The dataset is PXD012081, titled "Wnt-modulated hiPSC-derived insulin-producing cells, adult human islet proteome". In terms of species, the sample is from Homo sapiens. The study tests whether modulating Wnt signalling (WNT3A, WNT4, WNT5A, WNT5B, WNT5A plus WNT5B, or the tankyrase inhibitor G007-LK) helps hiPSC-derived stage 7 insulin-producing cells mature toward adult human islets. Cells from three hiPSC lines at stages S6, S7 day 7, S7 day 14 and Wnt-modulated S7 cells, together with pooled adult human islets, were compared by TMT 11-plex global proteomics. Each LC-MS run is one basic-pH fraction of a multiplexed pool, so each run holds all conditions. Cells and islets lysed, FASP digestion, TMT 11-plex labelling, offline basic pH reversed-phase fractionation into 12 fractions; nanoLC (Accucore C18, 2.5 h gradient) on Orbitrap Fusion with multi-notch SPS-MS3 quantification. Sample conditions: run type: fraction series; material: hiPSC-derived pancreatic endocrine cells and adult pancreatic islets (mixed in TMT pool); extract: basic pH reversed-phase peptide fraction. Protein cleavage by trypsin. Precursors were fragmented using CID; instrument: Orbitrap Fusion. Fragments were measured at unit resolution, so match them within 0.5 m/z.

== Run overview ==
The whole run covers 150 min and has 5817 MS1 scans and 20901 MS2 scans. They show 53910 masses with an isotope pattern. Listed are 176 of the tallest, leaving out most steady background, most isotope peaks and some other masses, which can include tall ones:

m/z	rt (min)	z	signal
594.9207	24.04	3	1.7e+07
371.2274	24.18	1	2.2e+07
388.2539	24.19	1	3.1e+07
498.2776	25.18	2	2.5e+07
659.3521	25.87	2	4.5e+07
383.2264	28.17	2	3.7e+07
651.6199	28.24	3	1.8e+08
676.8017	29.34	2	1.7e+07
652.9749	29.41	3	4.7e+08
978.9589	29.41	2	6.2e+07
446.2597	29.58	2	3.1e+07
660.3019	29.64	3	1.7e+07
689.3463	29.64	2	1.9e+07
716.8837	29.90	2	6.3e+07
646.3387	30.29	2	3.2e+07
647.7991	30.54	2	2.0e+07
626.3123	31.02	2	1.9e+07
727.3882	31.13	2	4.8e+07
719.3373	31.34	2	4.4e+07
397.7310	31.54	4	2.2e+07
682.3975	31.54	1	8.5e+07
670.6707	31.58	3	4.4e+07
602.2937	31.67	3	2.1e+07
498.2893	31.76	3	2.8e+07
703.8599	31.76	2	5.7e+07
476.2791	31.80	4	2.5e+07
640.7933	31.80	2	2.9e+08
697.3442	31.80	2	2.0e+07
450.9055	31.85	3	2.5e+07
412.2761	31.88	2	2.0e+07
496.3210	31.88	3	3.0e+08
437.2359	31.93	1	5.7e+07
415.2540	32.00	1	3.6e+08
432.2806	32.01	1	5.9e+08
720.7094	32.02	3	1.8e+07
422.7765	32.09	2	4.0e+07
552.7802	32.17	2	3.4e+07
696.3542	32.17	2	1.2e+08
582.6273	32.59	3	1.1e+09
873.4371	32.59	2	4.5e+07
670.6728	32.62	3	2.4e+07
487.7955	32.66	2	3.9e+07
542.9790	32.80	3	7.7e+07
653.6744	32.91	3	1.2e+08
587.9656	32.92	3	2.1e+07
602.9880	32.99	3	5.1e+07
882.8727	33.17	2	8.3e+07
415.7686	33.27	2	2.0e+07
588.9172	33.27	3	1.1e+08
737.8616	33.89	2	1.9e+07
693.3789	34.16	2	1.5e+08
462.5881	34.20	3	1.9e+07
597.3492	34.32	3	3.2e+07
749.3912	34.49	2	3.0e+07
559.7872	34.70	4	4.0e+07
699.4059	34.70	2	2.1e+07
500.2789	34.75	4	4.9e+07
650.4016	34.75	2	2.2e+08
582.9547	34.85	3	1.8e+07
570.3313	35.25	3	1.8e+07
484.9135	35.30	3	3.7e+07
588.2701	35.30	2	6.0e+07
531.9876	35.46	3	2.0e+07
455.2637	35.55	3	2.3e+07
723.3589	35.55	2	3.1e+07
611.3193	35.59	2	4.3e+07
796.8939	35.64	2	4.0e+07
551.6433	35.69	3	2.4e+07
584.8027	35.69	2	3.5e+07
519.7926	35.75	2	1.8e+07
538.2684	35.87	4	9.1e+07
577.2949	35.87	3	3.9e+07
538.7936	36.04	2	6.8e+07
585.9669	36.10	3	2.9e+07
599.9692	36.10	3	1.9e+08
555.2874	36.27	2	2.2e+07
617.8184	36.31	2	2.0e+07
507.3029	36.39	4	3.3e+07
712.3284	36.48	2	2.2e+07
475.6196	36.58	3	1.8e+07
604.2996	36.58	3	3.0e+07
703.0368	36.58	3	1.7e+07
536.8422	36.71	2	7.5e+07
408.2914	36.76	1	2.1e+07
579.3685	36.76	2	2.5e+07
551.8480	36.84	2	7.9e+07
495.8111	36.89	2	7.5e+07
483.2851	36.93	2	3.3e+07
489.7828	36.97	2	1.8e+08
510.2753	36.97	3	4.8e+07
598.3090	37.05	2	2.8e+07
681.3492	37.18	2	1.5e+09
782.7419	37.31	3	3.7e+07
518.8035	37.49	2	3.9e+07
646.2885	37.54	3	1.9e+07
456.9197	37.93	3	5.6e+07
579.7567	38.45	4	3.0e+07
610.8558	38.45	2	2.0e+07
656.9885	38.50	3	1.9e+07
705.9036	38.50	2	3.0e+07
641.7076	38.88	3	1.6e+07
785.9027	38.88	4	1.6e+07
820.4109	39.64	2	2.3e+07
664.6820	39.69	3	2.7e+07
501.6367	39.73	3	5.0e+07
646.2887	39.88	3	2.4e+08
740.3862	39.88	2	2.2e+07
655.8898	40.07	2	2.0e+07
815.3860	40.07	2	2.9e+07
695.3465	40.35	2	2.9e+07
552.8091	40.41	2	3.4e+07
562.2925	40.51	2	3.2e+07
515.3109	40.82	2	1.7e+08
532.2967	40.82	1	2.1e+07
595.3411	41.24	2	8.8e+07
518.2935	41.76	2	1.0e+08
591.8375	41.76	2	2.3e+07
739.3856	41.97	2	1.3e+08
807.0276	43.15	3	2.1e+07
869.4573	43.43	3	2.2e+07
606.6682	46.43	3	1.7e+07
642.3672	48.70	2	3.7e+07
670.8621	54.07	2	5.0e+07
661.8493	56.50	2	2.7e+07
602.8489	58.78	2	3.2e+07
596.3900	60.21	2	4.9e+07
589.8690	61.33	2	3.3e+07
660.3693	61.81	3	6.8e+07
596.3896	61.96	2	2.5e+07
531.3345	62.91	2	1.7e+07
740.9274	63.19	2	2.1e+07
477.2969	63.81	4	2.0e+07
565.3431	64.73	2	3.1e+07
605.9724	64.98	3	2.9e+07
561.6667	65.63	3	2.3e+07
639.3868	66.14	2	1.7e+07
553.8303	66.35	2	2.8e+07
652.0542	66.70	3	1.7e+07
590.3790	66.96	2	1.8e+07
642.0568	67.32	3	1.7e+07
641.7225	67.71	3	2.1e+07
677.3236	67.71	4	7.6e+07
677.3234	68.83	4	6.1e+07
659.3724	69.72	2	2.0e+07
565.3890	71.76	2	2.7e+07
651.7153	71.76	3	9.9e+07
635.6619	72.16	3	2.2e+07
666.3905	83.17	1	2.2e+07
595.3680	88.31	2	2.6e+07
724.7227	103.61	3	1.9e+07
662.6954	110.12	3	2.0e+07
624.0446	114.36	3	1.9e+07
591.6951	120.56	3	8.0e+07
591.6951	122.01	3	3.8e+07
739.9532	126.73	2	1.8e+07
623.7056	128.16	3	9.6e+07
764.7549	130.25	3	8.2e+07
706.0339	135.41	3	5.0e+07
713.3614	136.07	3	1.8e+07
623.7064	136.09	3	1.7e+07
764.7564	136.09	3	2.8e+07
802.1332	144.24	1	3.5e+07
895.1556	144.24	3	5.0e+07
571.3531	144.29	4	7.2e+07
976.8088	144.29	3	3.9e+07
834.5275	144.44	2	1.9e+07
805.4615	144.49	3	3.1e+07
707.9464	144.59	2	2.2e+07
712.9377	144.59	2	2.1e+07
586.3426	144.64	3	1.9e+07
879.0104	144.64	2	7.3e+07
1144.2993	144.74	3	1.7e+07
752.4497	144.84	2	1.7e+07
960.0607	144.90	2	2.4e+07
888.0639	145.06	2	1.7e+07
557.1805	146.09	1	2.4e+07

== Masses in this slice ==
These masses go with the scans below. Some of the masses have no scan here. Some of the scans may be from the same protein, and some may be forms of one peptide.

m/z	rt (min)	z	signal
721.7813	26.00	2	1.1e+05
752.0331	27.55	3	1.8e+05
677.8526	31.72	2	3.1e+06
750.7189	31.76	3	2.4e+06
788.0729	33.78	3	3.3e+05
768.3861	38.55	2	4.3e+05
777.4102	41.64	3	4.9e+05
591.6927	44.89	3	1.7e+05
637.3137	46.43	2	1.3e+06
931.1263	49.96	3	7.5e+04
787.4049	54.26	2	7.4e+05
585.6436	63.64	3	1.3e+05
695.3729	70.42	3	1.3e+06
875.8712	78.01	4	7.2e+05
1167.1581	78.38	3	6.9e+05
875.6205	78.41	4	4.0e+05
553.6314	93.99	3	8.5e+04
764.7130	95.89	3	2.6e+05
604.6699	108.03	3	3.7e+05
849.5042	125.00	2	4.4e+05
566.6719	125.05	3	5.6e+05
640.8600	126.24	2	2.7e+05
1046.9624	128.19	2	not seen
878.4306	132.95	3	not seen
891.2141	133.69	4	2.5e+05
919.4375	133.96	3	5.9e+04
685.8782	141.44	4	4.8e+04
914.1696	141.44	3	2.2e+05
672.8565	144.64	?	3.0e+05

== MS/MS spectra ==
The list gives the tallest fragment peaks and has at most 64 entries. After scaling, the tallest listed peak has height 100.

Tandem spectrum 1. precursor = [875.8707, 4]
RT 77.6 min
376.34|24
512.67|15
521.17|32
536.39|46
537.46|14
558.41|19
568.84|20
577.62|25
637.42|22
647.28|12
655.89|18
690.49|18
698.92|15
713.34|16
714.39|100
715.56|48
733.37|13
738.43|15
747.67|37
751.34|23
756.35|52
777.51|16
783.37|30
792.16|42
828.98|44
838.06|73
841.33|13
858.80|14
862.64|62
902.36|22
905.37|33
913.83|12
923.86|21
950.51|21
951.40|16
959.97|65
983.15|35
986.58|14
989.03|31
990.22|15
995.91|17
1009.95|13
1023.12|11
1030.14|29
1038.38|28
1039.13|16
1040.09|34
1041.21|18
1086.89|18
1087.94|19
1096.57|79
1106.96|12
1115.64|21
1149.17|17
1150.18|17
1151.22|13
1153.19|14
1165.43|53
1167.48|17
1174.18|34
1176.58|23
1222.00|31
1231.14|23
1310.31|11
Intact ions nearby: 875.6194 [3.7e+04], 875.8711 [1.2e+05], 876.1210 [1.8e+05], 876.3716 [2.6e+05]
Rank 1: [+229.1629]-VNDGVC[+57.0215]DC[+57.0215]C[+57.0215]DGTDEYNSGVIC[+57.0215]ENTC[+57.0215]K[+229.1629] isolated at M+1
P(correct): 55%
Next best: [+229.1629]-VN[+0.9840]DGVC[+57.0215]DC[+57.0215]C[+57.0215]DGTDEYNSGVIC[+57.0215]ENTC[+57.0215]K[+229.1629] (prob. 25%)
Assigned peaks under the best match: 714.39 [b5], 715.56 [b5 isotope], 536.39 [y2], 1174.18 [b19++], 1038.38 [y16++], 376.34 [y1], 751.34 [y4], 637.42 [y3], 902.36 [y13++], 1115.64 [b18-H2O++], 558.41 [b3], 1086.89 [b17-H2O++ or y17-H2O++], 698.92 [y10++], 986.58 [b15-H2O++], 537.46 [y2 isotope], 733.37 [y4-H2O], 1009.95 [y15++], 913.83 [b14++]

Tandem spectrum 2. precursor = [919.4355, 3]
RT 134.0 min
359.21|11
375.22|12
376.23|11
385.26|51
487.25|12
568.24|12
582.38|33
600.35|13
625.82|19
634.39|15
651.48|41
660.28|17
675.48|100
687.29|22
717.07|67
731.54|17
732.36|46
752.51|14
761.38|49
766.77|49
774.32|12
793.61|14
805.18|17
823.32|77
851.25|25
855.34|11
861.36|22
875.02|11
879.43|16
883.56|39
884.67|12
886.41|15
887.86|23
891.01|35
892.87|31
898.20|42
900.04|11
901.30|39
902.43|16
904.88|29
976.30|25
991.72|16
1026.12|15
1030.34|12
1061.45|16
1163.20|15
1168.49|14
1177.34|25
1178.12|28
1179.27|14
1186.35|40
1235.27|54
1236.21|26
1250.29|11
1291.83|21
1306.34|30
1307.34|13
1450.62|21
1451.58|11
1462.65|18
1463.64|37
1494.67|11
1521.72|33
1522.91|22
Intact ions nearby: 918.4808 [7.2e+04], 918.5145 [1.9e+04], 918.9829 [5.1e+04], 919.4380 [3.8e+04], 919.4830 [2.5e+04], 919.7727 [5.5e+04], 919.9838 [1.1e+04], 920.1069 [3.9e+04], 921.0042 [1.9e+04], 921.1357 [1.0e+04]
Rank 1: [+229.1629]-EQFGNNPFSSLAGN[+0.9840]SDSSSSQPLR
P(correct): 90%
Assigned peaks: 1235.27 [y12 or b22++], 385.26 [y3], 761.38 [b12++], 1186.35 [b21++], 901.30 [b6-H2O], 891.01 [b15++], 1521.72 [b12], 1306.34 [y13], 1177.34 [b21-H2O++], 976.30 [y9 or y19++], 687.29 [y6], 1522.91 [b12 isotope], 861.36 [y8], 1450.62 [b11], 1291.83 [b23++], 625.82 [b9++], 805.18 [b5], 991.72 [b17++], 902.43 [b6-H2O isotope], 1163.20 [b8], 1307.34 [y13 isotope], 600.35 [y5], 774.32 [y7], 487.25 [b2], 1451.58 [b11 isotope], 1250.29 [b9], 359.21 [b1]

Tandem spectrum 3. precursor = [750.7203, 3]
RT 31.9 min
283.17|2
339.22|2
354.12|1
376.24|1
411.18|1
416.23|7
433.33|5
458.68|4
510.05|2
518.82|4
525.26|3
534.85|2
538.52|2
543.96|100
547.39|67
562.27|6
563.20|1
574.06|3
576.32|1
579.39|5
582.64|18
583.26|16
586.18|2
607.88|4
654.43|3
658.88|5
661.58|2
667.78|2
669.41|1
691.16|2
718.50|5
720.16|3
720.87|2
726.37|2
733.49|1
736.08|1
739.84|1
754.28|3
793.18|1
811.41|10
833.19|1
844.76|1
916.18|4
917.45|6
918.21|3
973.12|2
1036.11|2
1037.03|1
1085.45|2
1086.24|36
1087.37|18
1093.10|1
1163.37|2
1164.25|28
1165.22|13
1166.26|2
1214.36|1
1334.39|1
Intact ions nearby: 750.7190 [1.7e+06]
Rank 1: [+229.1629]-GEP[+15.9949]GPAGPQGAP[+15.9949]GPAGEEGK[+229.1629]
P(correct): 70%
Assigned peaks: 543.96 [y9++], 547.39 [b10++], 1086.24 [y9], 1164.25 [b11], 1087.37 [y9 isotope], 582.64 [b11++], 1165.22 [b11 isotope], 811.41 [b7], 562.27 [y3], 433.33 [y2], 579.39 [y10++], 658.88 [b13-H2O++], 458.68 [y7++], 607.88 [y11++], 720.16 [y13++], 754.28 [b6], 691.16 [y4], 586.18 [b4], 726.37 [a6], 563.20 [y3 isotope]

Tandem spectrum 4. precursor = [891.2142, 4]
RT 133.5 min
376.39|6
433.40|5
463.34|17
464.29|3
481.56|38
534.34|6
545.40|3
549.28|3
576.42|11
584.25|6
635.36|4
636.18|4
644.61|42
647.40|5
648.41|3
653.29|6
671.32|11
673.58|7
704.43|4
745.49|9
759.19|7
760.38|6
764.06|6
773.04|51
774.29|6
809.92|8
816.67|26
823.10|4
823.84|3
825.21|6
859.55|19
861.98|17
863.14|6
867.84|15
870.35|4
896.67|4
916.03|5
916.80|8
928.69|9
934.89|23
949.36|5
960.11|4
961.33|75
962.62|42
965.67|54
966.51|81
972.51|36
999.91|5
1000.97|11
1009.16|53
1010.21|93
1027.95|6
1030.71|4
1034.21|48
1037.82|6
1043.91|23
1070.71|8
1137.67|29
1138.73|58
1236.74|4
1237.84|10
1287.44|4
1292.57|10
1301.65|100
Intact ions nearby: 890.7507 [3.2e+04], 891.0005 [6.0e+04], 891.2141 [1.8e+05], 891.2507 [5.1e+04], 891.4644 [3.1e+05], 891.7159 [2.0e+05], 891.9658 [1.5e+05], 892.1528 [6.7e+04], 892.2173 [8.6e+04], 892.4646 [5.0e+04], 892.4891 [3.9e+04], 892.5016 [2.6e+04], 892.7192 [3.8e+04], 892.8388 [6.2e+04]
Rank 1: [+229.1629]-DC[+57.0215]GSVDGVIK[+229.1629]EVNVSPC[+57.0215]PTQPC[+57.0215]QLSK[+229.1629]
P(correct): 99%
Assigned peaks: 1301.65 [b20++], 966.51 [b14++], 961.33 [y6], 773.04 [y11++], 644.61 [y9++], 481.56 [y6++], 972.51 [y15++], 816.67 [y12++], 859.55 [b12++], 463.34 [y2], 576.42 [y3], 1292.57 [b20-H2O++ or b20-NH3++], 745.49 [b10++], 809.92 [b11++], 916.80 [b13++], 534.34 [a3], 376.39 [y1], 704.43 [y4], 464.29 [y2 isotope]

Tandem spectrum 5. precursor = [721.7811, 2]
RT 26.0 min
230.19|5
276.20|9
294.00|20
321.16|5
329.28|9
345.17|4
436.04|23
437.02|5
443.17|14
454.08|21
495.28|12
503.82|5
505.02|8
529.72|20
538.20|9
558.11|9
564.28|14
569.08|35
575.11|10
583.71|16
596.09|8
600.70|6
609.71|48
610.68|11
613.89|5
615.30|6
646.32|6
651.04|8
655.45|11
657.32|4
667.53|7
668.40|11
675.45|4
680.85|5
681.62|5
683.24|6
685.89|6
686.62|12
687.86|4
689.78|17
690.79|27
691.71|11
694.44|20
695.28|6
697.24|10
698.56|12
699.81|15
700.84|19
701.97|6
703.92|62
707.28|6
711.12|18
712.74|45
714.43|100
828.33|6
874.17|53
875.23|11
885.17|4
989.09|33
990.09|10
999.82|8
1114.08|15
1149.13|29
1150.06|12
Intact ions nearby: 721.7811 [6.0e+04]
Rank 1: [+229.1629]-VNDGVC[+57.0215]DC[+57.0215]C[+57.0215]D
P(correct): 99%
Assigned peaks: 714.43 [b5], 874.17 [b6], 712.74 [precursor-H2O++], 569.08 [y4], 989.09 [b7], 436.04 [y3-H2O], 454.08 [y3], 294.00 [y2], 711.12 [y5-H2O], 1114.08 [y9], 443.17 [b2], 875.23 [b6 isotope], 697.24 [b5-NH3], 990.09 [b7 isotope], 329.28 [b1], 558.11 [b3], 828.33 [y6], 615.30 [b4], 437.02 [y3-H2O isotope], 885.17 [y7]

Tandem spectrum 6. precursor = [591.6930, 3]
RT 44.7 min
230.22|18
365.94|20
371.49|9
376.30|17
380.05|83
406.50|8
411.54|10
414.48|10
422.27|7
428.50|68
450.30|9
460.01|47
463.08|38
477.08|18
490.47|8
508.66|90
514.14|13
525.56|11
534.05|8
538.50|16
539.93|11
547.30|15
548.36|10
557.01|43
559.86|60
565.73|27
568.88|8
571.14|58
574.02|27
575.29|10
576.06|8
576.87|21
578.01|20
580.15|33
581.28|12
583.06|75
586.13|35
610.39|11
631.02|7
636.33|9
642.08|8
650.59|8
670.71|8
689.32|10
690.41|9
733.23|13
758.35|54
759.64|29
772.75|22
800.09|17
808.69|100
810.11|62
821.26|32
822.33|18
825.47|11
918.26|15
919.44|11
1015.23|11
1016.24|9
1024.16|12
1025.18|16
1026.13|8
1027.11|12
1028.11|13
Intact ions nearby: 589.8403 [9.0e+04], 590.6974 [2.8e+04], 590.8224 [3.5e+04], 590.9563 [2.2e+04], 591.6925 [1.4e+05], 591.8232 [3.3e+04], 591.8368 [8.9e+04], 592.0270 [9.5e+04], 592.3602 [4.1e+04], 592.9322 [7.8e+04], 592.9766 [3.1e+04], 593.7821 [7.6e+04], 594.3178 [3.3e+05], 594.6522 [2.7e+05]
Rank 1: [+229.1629]-GK[+229.1629]NPPPNFSK[+229.1629]
P(correct): 99%
Assigned peaks: 508.66 [y7++], 380.05 [b3++], 428.50 [b4++], 758.35 [b3], 460.01 [y6++], 463.08 [y2], 821.26 [y5], 822.33 [y5 isotope], 477.08 [b5++], 376.30 [y1], 918.26 [y6], 1015.23 [y7], 919.44 [y6 isotope], 525.56 [b6++], 610.39 [y3], 411.54 [y5++], 1016.24 [y7 isotope]

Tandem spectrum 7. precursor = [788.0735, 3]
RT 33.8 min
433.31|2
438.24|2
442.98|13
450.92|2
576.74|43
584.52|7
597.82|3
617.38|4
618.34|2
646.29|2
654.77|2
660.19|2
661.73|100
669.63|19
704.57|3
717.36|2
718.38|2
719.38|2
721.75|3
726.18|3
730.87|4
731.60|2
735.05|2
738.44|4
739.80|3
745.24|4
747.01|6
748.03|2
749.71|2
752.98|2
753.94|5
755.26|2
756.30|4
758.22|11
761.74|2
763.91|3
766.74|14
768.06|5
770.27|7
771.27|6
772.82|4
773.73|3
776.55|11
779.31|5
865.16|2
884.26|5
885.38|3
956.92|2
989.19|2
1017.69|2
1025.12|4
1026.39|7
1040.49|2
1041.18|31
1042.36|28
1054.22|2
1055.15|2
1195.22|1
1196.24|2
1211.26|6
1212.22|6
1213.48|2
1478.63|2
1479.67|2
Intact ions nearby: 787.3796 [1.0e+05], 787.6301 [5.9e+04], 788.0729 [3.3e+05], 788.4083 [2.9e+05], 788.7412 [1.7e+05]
Rank 1: [+229.1629]-VGP[+15.9949]P[+15.9949]GSNGNP[+15.9949]GPP[+15.9949]GPP[+15.9949]GPSGK[+229.1629]
P(correct): 45%
Next best: [+229.1629]-VGP[+15.9949]P[+15.9949]GSNGNP[+15.9949]GPP[+15.9949]GP[+15.9949]PGPSGK[+229.1629] (prob. 20%)
Localization is not certain.
Assigned peaks under the best match: 661.73 [y12++], 576.74 [y10++], 1041.18 [b9], 442.98 [y7++], 770.27 [y6-NH3], 1211.26 [b11], 1212.22 [b11 isotope], 747.01 [y14++], 884.26 [y7], 779.31 [b15-H2O++], 756.30 [b6], 885.38 [y7 isotope], 739.80 [b14++], 718.38 [y13++], 1054.22 [y9]

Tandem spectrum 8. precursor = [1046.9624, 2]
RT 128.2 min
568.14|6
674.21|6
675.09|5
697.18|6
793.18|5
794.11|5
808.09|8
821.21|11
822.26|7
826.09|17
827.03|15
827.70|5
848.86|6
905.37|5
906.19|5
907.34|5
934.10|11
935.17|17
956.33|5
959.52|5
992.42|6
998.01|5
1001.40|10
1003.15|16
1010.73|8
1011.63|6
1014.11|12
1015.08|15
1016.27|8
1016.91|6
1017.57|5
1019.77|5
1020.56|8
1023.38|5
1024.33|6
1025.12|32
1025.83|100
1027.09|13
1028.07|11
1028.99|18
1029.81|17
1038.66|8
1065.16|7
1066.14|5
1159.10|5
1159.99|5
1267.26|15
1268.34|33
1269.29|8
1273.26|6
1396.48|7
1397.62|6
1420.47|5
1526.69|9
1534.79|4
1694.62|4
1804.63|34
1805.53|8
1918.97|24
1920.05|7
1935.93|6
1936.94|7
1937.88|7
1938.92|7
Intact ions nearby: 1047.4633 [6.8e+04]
Rank 1: [+229.1629]-GLC[+57.0215]NFLMSDEEYDDR
P(correct): 99%
Assigned peaks: 826.09 [y6], 1267.26 [b9], 821.21 [b5], 934.10 [b6], 1038.66 [precursor-NH3++], 808.09 [y6-H2O], 1396.48 [b10], 822.26 [b5 isotope], 1065.16 [b7], 568.14 [y4], 1397.62 [b10 isotope], 697.18 [y5], 674.21 [b4], 906.19 [a6], 793.18 [a5], 1159.10 [y9], 1066.14 [b7 isotope]

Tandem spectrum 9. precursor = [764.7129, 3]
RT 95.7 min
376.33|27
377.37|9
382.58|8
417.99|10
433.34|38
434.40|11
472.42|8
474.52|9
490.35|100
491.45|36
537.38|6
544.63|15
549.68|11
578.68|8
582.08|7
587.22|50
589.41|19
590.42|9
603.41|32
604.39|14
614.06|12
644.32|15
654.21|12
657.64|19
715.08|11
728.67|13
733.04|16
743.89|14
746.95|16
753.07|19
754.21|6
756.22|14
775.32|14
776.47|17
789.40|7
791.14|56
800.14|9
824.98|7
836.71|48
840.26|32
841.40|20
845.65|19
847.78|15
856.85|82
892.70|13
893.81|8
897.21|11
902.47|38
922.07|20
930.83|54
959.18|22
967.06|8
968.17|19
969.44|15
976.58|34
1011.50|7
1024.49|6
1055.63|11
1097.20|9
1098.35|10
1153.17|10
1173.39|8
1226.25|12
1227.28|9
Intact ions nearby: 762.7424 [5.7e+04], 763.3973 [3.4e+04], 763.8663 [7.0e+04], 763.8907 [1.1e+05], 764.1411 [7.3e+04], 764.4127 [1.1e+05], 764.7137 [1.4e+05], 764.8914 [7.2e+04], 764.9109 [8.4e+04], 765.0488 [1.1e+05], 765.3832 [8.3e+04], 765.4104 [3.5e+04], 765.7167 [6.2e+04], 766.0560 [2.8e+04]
Rank 1: [+229.1629]-FNYSVQEESDTC[+57.0215]LGGK[+229.1629]
P(correct): 99%
Assigned peaks: 490.35 [y3], 930.83 [b14++], 433.34 [y2], 491.45 [y3 isotope], 603.41 [y4], 376.33 [y1], 959.18 [b15++], 845.65 [b12++], 657.64 [b9++], 776.47 [y12++], 604.39 [y4 isotope], 614.06 [b8++], 434.40 [y2 isotope], 715.08 [b10++], 377.37 [y1 isotope]

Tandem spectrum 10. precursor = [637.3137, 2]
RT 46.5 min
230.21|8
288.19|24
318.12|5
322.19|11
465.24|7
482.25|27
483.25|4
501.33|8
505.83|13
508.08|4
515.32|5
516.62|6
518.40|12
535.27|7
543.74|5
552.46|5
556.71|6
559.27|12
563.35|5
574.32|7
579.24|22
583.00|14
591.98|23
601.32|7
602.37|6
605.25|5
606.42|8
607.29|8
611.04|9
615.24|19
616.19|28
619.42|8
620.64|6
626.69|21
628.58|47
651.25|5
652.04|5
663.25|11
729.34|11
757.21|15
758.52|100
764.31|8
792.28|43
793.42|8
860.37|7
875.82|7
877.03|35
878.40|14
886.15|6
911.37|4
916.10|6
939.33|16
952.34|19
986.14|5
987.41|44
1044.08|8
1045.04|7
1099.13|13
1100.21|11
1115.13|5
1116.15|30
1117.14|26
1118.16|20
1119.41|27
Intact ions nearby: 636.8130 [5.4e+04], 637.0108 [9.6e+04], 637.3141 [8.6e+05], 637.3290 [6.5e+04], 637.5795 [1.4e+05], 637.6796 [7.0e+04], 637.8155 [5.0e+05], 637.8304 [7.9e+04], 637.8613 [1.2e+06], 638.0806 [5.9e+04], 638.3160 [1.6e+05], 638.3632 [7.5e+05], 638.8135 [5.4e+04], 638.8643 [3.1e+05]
Rank 1: [+229.1629]-GTFQEFC[+57.0215]R
P(correct): 99%
Assigned peaks: 628.58 [precursor-H2O++], 987.41 [y7], 792.28 [b5], 482.25 [y3], 939.33 [b6], 663.25 [b4], 611.04 [y4], 764.31 [a5], 793.42 [b5 isotope], 535.27 [b3], 886.15 [y6], 318.12 [y2-NH3], 483.25 [y3 isotope], 911.37 [a6]

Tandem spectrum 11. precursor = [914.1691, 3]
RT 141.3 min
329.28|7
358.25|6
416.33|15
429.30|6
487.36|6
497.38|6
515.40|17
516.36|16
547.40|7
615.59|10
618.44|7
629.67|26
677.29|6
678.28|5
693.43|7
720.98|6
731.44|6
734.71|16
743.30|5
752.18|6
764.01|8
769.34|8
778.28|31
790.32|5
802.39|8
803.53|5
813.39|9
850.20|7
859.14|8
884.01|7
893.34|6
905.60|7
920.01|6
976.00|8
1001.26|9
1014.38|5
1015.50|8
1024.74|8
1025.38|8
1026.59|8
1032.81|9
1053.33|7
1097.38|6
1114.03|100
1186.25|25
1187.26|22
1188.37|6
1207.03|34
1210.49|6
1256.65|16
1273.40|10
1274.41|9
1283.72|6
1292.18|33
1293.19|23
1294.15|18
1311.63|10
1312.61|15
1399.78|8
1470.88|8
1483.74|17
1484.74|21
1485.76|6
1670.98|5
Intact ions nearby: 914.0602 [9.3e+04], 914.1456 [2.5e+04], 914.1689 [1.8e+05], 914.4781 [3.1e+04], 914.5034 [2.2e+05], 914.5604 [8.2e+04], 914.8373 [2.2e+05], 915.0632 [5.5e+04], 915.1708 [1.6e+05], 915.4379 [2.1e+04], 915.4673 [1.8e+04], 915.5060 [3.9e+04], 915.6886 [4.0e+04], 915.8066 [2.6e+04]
Rank 1: [+229.1629]-VSVPQC[+57.0215]K[+229.1629]PLSPGEILGC[+57.0215]TSPR
P(correct): 99%
Assigned peaks: 1114.03 [y18++], 1207.03 [y20++], 778.28 [b10++], 629.67 [b7++], 515.40 [b3], 1483.74 [y14], 1256.65 [y12-NH3], 734.71 [b9++], 416.33 [b2], 1273.40 [y12], 1032.81 [b15++], 1274.41 [y12 isotope], 1001.26 [y16++], 1015.50 [y9-NH3], 976.00 [b14++], 329.28 [b1], 497.38 [b3-H2O], 487.36 [a3], 677.29 [y6], 1283.72 [b20++], 790.32 [y7]

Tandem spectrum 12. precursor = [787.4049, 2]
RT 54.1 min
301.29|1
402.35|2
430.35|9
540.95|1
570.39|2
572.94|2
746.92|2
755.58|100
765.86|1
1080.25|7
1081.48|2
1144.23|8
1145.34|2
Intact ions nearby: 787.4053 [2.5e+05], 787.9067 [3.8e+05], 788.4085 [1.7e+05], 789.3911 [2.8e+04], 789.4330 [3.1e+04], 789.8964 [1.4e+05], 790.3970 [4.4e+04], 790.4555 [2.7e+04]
Rank 1: [+229.1629]-AEPPQAM[+15.9949]NALMR
P(correct): 30%
Next best: [+229.1629]-AEPPQAMNALM[+15.9949]R (prob. 25%)
Localization is not certain.
Assigned peaks under the best match: 430.35 [b2], 301.29 [b1]

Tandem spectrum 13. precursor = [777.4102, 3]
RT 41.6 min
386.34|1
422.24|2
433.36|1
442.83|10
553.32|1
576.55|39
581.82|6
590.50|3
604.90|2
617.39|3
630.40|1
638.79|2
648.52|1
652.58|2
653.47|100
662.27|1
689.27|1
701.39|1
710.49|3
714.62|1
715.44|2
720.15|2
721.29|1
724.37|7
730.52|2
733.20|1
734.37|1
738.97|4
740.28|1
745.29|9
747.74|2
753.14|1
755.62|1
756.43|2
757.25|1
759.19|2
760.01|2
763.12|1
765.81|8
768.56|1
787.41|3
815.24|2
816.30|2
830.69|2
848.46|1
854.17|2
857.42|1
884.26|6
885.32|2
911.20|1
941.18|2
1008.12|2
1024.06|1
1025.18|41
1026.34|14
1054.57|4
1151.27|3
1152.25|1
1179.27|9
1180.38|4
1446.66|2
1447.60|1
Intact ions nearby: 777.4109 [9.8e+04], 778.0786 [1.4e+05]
Rank 1: [+229.1629]-VGPP[+15.9949]GSNGNPGPP[+15.9949]GPP[+15.9949]GPSGK[+229.1629]
P(correct): 35%
Assigned peaks: 653.47 [y12++ or b5], 1025.18 [b9], 576.55 [y10++], 1026.34 [b9 isotope], 442.83 [y7++], 1179.27 [b11], 884.26 [y7], 1054.57 [y9], 1180.38 [b11 isotope], 738.97 [y14++], 617.39 [y4], 590.50 [b11++], 787.41 [y6], 710.49 [y13++], 1446.66 [b14], 885.32 [y7 isotope], 1447.60 [b14 isotope]

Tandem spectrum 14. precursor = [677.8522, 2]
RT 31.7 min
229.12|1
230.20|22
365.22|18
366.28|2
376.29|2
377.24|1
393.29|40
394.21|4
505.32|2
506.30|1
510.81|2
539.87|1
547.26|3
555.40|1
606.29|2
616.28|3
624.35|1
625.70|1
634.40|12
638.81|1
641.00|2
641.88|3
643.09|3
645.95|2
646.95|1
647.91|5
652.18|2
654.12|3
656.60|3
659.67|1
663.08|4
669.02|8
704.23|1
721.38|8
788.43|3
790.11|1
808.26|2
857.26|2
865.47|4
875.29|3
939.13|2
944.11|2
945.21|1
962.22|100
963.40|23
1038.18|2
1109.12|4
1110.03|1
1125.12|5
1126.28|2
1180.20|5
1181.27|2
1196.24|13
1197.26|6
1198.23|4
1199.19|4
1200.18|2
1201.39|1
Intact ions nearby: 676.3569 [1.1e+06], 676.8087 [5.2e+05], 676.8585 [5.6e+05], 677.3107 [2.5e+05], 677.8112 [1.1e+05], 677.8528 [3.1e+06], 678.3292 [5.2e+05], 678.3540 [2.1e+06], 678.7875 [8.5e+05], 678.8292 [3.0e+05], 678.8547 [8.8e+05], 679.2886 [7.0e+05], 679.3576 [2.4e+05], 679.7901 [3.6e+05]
Rank 1: [+229.1629]-YPGSPGSYAAR
P(correct): 99%
Assigned peaks: 962.22 [y10], 393.29 [b1], 963.40 [y10 isotope], 365.22 [a1], 634.40 [b4], 669.02 [precursor-H2O++], 721.38 [y7], 394.21 [b1 isotope], 865.47 [y9], 875.29 [b7], 616.28 [b4-H2O], 788.43 [b6], 547.26 [b3], 857.26 [b7-H2O], 808.26 [y8]

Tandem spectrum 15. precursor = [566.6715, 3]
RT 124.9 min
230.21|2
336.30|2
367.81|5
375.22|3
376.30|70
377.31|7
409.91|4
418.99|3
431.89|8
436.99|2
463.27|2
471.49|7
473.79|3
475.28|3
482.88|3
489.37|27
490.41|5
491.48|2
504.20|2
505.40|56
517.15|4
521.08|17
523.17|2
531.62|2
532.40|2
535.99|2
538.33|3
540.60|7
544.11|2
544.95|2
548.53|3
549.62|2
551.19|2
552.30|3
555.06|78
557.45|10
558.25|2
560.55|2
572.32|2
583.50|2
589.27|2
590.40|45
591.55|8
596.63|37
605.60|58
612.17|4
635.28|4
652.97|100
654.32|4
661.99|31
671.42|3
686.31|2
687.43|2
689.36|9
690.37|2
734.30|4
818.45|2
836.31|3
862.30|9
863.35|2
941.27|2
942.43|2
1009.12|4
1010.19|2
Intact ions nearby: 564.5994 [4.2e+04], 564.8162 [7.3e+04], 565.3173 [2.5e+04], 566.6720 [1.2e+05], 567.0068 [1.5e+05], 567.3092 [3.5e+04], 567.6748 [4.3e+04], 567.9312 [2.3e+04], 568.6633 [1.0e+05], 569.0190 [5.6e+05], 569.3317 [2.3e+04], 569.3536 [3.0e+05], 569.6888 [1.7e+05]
Rank 1: [+229.1629]-NYQVQFVTLK[+229.1629]
P(correct): 99%
Assigned peaks: 652.97 [b9-H2O++], 555.06 [b7++], 376.30 [y1], 605.60 [b8++], 505.40 [b6++], 590.40 [y3], 596.63 [y8++], 661.99 [b9++], 489.37 [y2], 862.30 [b5], 689.36 [y4], 591.55 [y3 isotope], 431.89 [b5++], 377.31 [y1 isotope], 490.41 [y2 isotope], 734.30 [b4], 635.28 [b3], 418.99 [y5++], 671.42 [y4-H2O], 482.88 [y6++], 863.35 [b5 isotope], 572.32 [y3-H2O], 690.37 [y4 isotope]

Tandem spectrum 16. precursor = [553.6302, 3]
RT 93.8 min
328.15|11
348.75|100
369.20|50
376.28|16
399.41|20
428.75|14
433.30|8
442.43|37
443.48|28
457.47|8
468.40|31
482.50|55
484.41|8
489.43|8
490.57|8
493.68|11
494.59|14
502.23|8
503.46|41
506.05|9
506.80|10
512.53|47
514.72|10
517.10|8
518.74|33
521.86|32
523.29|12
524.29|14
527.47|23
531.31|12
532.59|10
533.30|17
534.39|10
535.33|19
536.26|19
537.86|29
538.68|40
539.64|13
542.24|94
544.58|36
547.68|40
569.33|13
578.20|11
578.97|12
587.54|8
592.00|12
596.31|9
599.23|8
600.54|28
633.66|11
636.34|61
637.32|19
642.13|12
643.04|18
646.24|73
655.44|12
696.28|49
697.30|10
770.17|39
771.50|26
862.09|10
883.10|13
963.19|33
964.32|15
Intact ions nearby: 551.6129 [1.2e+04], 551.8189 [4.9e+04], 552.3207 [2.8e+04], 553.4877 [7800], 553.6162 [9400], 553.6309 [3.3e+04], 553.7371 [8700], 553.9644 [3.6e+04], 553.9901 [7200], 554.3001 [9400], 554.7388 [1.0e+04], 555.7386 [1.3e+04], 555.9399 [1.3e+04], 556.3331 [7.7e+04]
Rank 1: [+229.1629]-TGTFPETPMVPPR
P(correct): 99%
Assigned peaks: 348.75 [y6++], 646.24 [b10++], 636.34 [b4 or y11++], 482.50 [b7++], 369.20 [y3], 696.28 [y6], 512.53 [y9++], 547.68 [precursor-H2O+++], 521.86 [b8-H2O++], 468.40 [y4], 399.41 [y7++], 697.30 [y6 isotope], 596.31 [b9++], 489.43 [b3], 599.23 [y5]

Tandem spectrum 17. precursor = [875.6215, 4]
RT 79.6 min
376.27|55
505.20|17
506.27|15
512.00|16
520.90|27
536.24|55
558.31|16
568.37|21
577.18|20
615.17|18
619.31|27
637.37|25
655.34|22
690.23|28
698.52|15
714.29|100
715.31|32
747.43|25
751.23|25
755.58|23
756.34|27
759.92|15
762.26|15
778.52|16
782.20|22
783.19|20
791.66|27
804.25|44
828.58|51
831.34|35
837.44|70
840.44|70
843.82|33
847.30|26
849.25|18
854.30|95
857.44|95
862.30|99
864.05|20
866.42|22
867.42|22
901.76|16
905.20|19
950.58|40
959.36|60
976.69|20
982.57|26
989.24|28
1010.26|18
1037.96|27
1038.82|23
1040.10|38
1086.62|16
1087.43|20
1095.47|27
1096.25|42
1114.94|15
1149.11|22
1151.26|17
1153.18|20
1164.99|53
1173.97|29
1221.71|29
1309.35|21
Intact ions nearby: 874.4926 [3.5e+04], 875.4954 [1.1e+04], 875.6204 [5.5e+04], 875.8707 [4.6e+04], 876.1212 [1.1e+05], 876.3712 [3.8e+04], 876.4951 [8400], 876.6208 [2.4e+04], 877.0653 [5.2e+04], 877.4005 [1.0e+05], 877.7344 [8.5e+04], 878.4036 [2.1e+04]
Relative to scan 5, the neutral mass is about 2056.91 Da heavier. Recurring here: that scan's b3, b4, b5 and b7.
Rank 1: [+229.1629]-VNDGVC[+57.0215]DC[+57.0215]C[+57.0215]DGTDEYNSGVIC[+57.0215]ENTC[+57.0215]K[+229.1629]
P(correct): 99%
Assigned peaks: 714.29 [b5], 837.44 [y12++], 840.44 [b13-H2O++], 959.36 [y14++], 536.24 [y2], 376.27 [y1], 1164.99 [b19-H2O++], 1096.25 [y17++ or b17++], 1040.10 [y6], 715.31 [b5 isotope], 1173.97 [b19++], 989.24 [b7], 619.31 [y3-H2O], 520.90 [y6++], 637.37 [y3], 751.23 [y4], 655.34 [y9++ or b9++], 1309.35 [b9], 577.18 [y7++], 849.25 [b13++], 1010.26 [y15++], 615.17 [b4], 558.31 [b3], 901.76 [y13++]

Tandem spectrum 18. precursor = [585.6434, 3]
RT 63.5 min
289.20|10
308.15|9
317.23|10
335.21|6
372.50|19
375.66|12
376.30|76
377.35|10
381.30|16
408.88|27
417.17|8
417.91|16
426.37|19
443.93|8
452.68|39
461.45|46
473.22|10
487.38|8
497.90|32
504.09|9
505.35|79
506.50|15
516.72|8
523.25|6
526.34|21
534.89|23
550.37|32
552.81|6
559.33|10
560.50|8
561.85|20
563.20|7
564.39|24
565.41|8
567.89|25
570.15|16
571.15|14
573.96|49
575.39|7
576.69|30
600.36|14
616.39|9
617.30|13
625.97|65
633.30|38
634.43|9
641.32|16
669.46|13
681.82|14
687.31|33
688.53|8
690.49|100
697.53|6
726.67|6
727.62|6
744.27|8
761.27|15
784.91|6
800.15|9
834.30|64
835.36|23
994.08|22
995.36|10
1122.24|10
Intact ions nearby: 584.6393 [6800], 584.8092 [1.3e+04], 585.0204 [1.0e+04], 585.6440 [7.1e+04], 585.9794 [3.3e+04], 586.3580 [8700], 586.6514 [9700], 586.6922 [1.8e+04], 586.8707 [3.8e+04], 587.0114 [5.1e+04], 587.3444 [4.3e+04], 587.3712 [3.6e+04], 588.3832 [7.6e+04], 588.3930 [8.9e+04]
Rank 1: [+229.1629]-AADLSFC[+57.0215]QQEK[+229.1629]
P(correct): 99%
Assigned peaks: 690.49 [b10++], 505.35 [y2], 376.30 [y1], 625.97 [b9++], 834.30 [b6], 461.45 [y5++], 633.30 [y3], 687.31 [b5], 497.90 [b7++], 408.88 [b6-H2O++], 534.89 [y6++], 835.36 [b6 isotope], 561.85 [b8++], 417.91 [b6++], 381.30 [y4++], 506.50 [y2 isotope], 761.27 [y4], 600.36 [b4], 377.35 [y1 isotope], 317.23 [y3++], 634.43 [y3 isotope], 744.27 [y4-NH3], 335.21 [b5-H2O++], 727.62 [y10++], 552.81 [b8-H2O++]

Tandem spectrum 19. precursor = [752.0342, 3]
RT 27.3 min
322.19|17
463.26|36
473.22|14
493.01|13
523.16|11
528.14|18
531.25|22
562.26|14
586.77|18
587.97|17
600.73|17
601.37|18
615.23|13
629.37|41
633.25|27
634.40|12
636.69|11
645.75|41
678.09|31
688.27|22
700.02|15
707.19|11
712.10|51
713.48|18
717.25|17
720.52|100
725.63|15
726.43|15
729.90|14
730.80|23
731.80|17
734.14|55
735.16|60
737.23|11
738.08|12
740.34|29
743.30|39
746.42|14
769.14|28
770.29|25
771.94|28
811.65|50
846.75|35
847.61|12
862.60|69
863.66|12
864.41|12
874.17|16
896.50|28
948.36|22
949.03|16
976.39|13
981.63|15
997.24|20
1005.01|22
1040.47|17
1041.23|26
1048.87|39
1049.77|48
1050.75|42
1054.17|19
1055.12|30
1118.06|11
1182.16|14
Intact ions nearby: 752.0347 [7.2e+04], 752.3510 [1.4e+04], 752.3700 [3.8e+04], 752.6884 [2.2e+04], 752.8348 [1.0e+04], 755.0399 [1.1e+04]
Rank 1: [+229.1629]-Q[+0.9840]GDRGEAGAQGPMGPSGPAGAR
P(correct): 90%
Assigned peaks: 862.60 [y19++], 734.14 [b13-H2O++], 712.10 [y8], 629.37 [b11++], 743.30 [b13++], 678.09 [b12++], 771.94 [b14++], 769.14 [y9], 531.25 [b3], 1005.01 [b20++], 948.36 [y21++], 997.24 [y11], 1054.17 [y12 or b9-H2O], 528.14 [y6], 1040.47 [b21++], 600.73 [b10++], 615.23 [y7], 976.39 [b19++]

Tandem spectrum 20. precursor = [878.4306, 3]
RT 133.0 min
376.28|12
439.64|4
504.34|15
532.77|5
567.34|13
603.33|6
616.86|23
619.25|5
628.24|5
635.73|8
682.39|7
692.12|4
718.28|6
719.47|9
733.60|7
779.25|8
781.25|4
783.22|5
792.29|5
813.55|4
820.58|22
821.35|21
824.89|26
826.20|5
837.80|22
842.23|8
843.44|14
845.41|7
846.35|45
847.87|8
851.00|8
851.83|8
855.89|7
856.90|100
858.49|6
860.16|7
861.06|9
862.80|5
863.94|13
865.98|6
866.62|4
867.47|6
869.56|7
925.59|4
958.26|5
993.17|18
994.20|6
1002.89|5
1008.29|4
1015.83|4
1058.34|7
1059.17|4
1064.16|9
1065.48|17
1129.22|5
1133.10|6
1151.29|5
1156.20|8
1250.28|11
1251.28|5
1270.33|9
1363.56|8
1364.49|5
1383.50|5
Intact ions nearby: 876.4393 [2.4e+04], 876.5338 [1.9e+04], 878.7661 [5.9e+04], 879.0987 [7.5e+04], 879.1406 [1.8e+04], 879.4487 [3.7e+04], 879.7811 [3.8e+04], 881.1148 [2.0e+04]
Rank 1: [+229.1629]-NFQC[+57.0215]VDASVLNYDC[+57.0215]DVQK[+229.1629]
P(correct): 99%
Assigned peaks: 616.86 [b9-H2O++], 820.58 [y12++ or b12++], 993.17 [y6 or b6], 1065.48 [b16++], 1250.28 [b9], 1270.33 [y8], 861.06 [b5-NH3 or y5-NH3], 1064.16 [b7], 1156.20 [y7], 779.25 [b4], 1363.56 [b10], 635.73 [y8++], 603.33 [y3], 718.28 [y4], 619.25 [b3], 1364.49 [b10 isotope], 1383.50 [y9], 1151.29 [b8], 1129.22 [b17++], 1251.28 [b9 isotope], 958.26 [b14++], 1015.83 [b15++], 692.12 [y9++]

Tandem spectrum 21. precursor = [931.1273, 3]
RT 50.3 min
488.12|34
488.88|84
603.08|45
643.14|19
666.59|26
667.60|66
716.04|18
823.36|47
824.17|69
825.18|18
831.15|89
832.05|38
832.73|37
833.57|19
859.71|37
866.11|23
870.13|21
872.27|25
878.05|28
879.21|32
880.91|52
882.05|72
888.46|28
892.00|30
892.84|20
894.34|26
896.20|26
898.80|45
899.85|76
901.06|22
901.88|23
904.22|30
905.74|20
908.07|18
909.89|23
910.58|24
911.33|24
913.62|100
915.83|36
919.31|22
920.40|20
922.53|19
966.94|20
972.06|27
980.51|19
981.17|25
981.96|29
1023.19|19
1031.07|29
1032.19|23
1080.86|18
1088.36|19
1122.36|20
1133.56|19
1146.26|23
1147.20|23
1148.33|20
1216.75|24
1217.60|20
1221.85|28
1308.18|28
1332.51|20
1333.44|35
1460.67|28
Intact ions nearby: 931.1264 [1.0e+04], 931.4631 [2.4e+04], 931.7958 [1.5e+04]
Rank 1: [+229.1629]-SK[+229.1629]EGDVEEPTDDSLPTTGDAGGR
P(correct): 90%
Assigned peaks: 831.15 [y9], 880.91 [b12++], 823.36 [b11++], 832.05 [y9 isotope], 859.71 [y17++], 972.06 [b14-H2O++], 981.17 [b14++], 1216.75 [b19++], 1332.51 [b8]

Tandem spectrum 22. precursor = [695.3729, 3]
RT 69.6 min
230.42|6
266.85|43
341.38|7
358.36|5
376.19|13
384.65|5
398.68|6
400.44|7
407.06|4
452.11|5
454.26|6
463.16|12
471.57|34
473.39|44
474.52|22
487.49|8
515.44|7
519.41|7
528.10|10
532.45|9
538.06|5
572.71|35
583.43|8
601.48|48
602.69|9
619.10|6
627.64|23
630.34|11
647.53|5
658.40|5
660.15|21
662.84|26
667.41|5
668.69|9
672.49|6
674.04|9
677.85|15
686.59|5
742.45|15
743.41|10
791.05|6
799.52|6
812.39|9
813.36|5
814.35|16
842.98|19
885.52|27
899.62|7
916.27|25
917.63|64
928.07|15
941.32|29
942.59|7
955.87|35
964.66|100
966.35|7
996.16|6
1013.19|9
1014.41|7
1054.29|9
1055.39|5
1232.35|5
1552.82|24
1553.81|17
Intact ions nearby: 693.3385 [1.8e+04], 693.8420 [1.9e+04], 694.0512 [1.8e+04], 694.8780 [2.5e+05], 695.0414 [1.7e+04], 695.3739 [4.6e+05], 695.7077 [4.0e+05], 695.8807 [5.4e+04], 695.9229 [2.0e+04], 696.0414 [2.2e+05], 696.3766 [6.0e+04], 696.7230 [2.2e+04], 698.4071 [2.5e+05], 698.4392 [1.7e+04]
Rank 1: [+229.1629]-GLSNPNELQAAIDSNRR
P(correct): 99%
Assigned peaks: 601.48 [b4], 266.85 [y4++], 955.87 [b16++], 572.71 [y10++], 471.57 [b7++], 941.32 [b7], 885.52 [y8-NH3], 662.84 [b11++], 1552.82 [b13], 627.64 [b10++], 842.98 [y15++], 1553.81 [b13 isotope], 814.35 [y7-NH3], 742.45 [y13++ or y6-H2O], 463.16 [y12+++], 630.34 [y5-NH3], 528.10 [b8++], 812.39 [b6], 532.45 [y4], 487.49 [b3], 899.62 [y16++], 400.44 [b2], 799.52 [y14++], 452.11 [y8++], 647.53 [y5]

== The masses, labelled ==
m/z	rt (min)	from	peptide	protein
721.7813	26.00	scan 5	[+229.1629]-VNDGVC[+57.0215]DC[+57.0215]C[+57.0215]D	PRKCSH
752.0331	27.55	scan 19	[+229.1629]-Q[+0.9840]GDRGEAGAQGPMGPSGPAGAR	COL2A1
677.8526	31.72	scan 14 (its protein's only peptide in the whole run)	[+229.1629]-YPGSPGSYAAR	QPCT (rests on one peptide)
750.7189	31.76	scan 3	[+229.1629]-GEP[+15.9949]GPAGPQGAP[+15.9949]GPAGEEGK[+229.1629] (uncertain)	COL2A1, if the peptide is right
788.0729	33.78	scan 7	[+229.1629]-VGP[+15.9949]P[+15.9949]GSNGNP[+15.9949]GPP[+15.9949]GPP[+15.9949]GPSGK[+229.1629] (only a guess)	COL2A1, if the peptide is right
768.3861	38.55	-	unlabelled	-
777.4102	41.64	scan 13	[+229.1629]-VGPP[+15.9949]GSNGNPGPP[+15.9949]GPP[+15.9949]GPSGK[+229.1629] (only a guess)	COL2A1, if the peptide is right
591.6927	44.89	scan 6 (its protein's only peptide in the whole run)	[+229.1629]-GK[+229.1629]NPPPNFSK[+229.1629]	KPNA5 (rests on one peptide)
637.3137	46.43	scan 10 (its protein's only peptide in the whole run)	[+229.1629]-GTFQEFC[+57.0215]R	SULT4A1 (rests on one peptide)
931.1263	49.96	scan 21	[+229.1629]-SK[+229.1629]EGDVEEPTDDSLPTTGDAGGR	GTF3C4
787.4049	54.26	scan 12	[+229.1629]-AEPPQAM[+15.9949]NALMR (only a guess)	ILF3, if the peptide is right
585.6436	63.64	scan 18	[+229.1629]-AADLSFC[+57.0215]QQEK[+229.1629]	THSD7A
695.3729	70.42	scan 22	[+229.1629]-GLSNPNELQAAIDSNRR	ARID3A
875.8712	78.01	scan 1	[+229.1629]-VNDGVC[+57.0215]DC[+57.0215]C[+57.0215]DGTDEYNSGVIC[+57.0215]ENTC[+57.0215]K[+229.1629] isolated at M+1 (uncertain)	PRKCSH, if the peptide is right
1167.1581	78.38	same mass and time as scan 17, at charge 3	[+229.1629]-VNDGVC[+57.0215]DC[+57.0215]C[+57.0215]DGTDEYNSGVIC[+57.0215]ENTC[+57.0215]K[+229.1629]	PRKCSH
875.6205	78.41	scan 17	[+229.1629]-VNDGVC[+57.0215]DC[+57.0215]C[+57.0215]DGTDEYNSGVIC[+57.0215]ENTC[+57.0215]K[+229.1629]	PRKCSH
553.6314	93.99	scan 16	[+229.1629]-TGTFPETPMVPPR	AGPAT4
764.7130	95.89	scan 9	[+229.1629]-FNYSVQEESDTC[+57.0215]LGGK[+229.1629]	BCCIP
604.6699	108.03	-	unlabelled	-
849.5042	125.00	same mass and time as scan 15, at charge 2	[+229.1629]-NYQVQFVTLK[+229.1629]	GTF3C4
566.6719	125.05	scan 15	[+229.1629]-NYQVQFVTLK[+229.1629]	GTF3C4
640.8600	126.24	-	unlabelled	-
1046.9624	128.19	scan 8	[+229.1629]-GLC[+57.0215]NFLMSDEEYDDR	GTF3C4
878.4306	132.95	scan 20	[+229.1629]-NFQC[+57.0215]VDASVLNYDC[+57.0215]DVQK[+229.1629]	ADAM9
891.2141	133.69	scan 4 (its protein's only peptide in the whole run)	[+229.1629]-DC[+57.0215]GSVDGVIK[+229.1629]EVNVSPC[+57.0215]PTQPC[+57.0215]QLSK[+229.1629]	NPC2 (rests on one peptide)
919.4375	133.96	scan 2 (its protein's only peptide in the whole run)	[+229.1629]-EQFGNNPFSSLAGN[+0.9840]SDSSSSQPLR	UBQLN4 (rests on one peptide)
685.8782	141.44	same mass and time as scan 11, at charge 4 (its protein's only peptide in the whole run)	[+229.1629]-VSVPQC[+57.0215]K[+229.1629]PLSPGEILGC[+57.0215]TSPR	DPH1 (rests on one peptide)
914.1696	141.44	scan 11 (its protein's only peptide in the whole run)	[+229.1629]-VSVPQC[+57.0215]K[+229.1629]PLSPGEILGC[+57.0215]TSPR	DPH1 (rests on one peptide)
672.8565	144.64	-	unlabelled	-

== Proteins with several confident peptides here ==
- Scans 5 and 17: 2 peptides of Glucosidase 2 subunit beta (PRKCSH, P14314). These scans cover residues 92-117 of its 528 residues. Scan 1 may belong here too.
- Scans 8, 15 and 21: 3 peptides of General transcription factor 3C polypeptide 4 (GTF3C4, Q9UKN8). These scans cover residues 507-516, 640-662 and 711-725 of its 822 residues.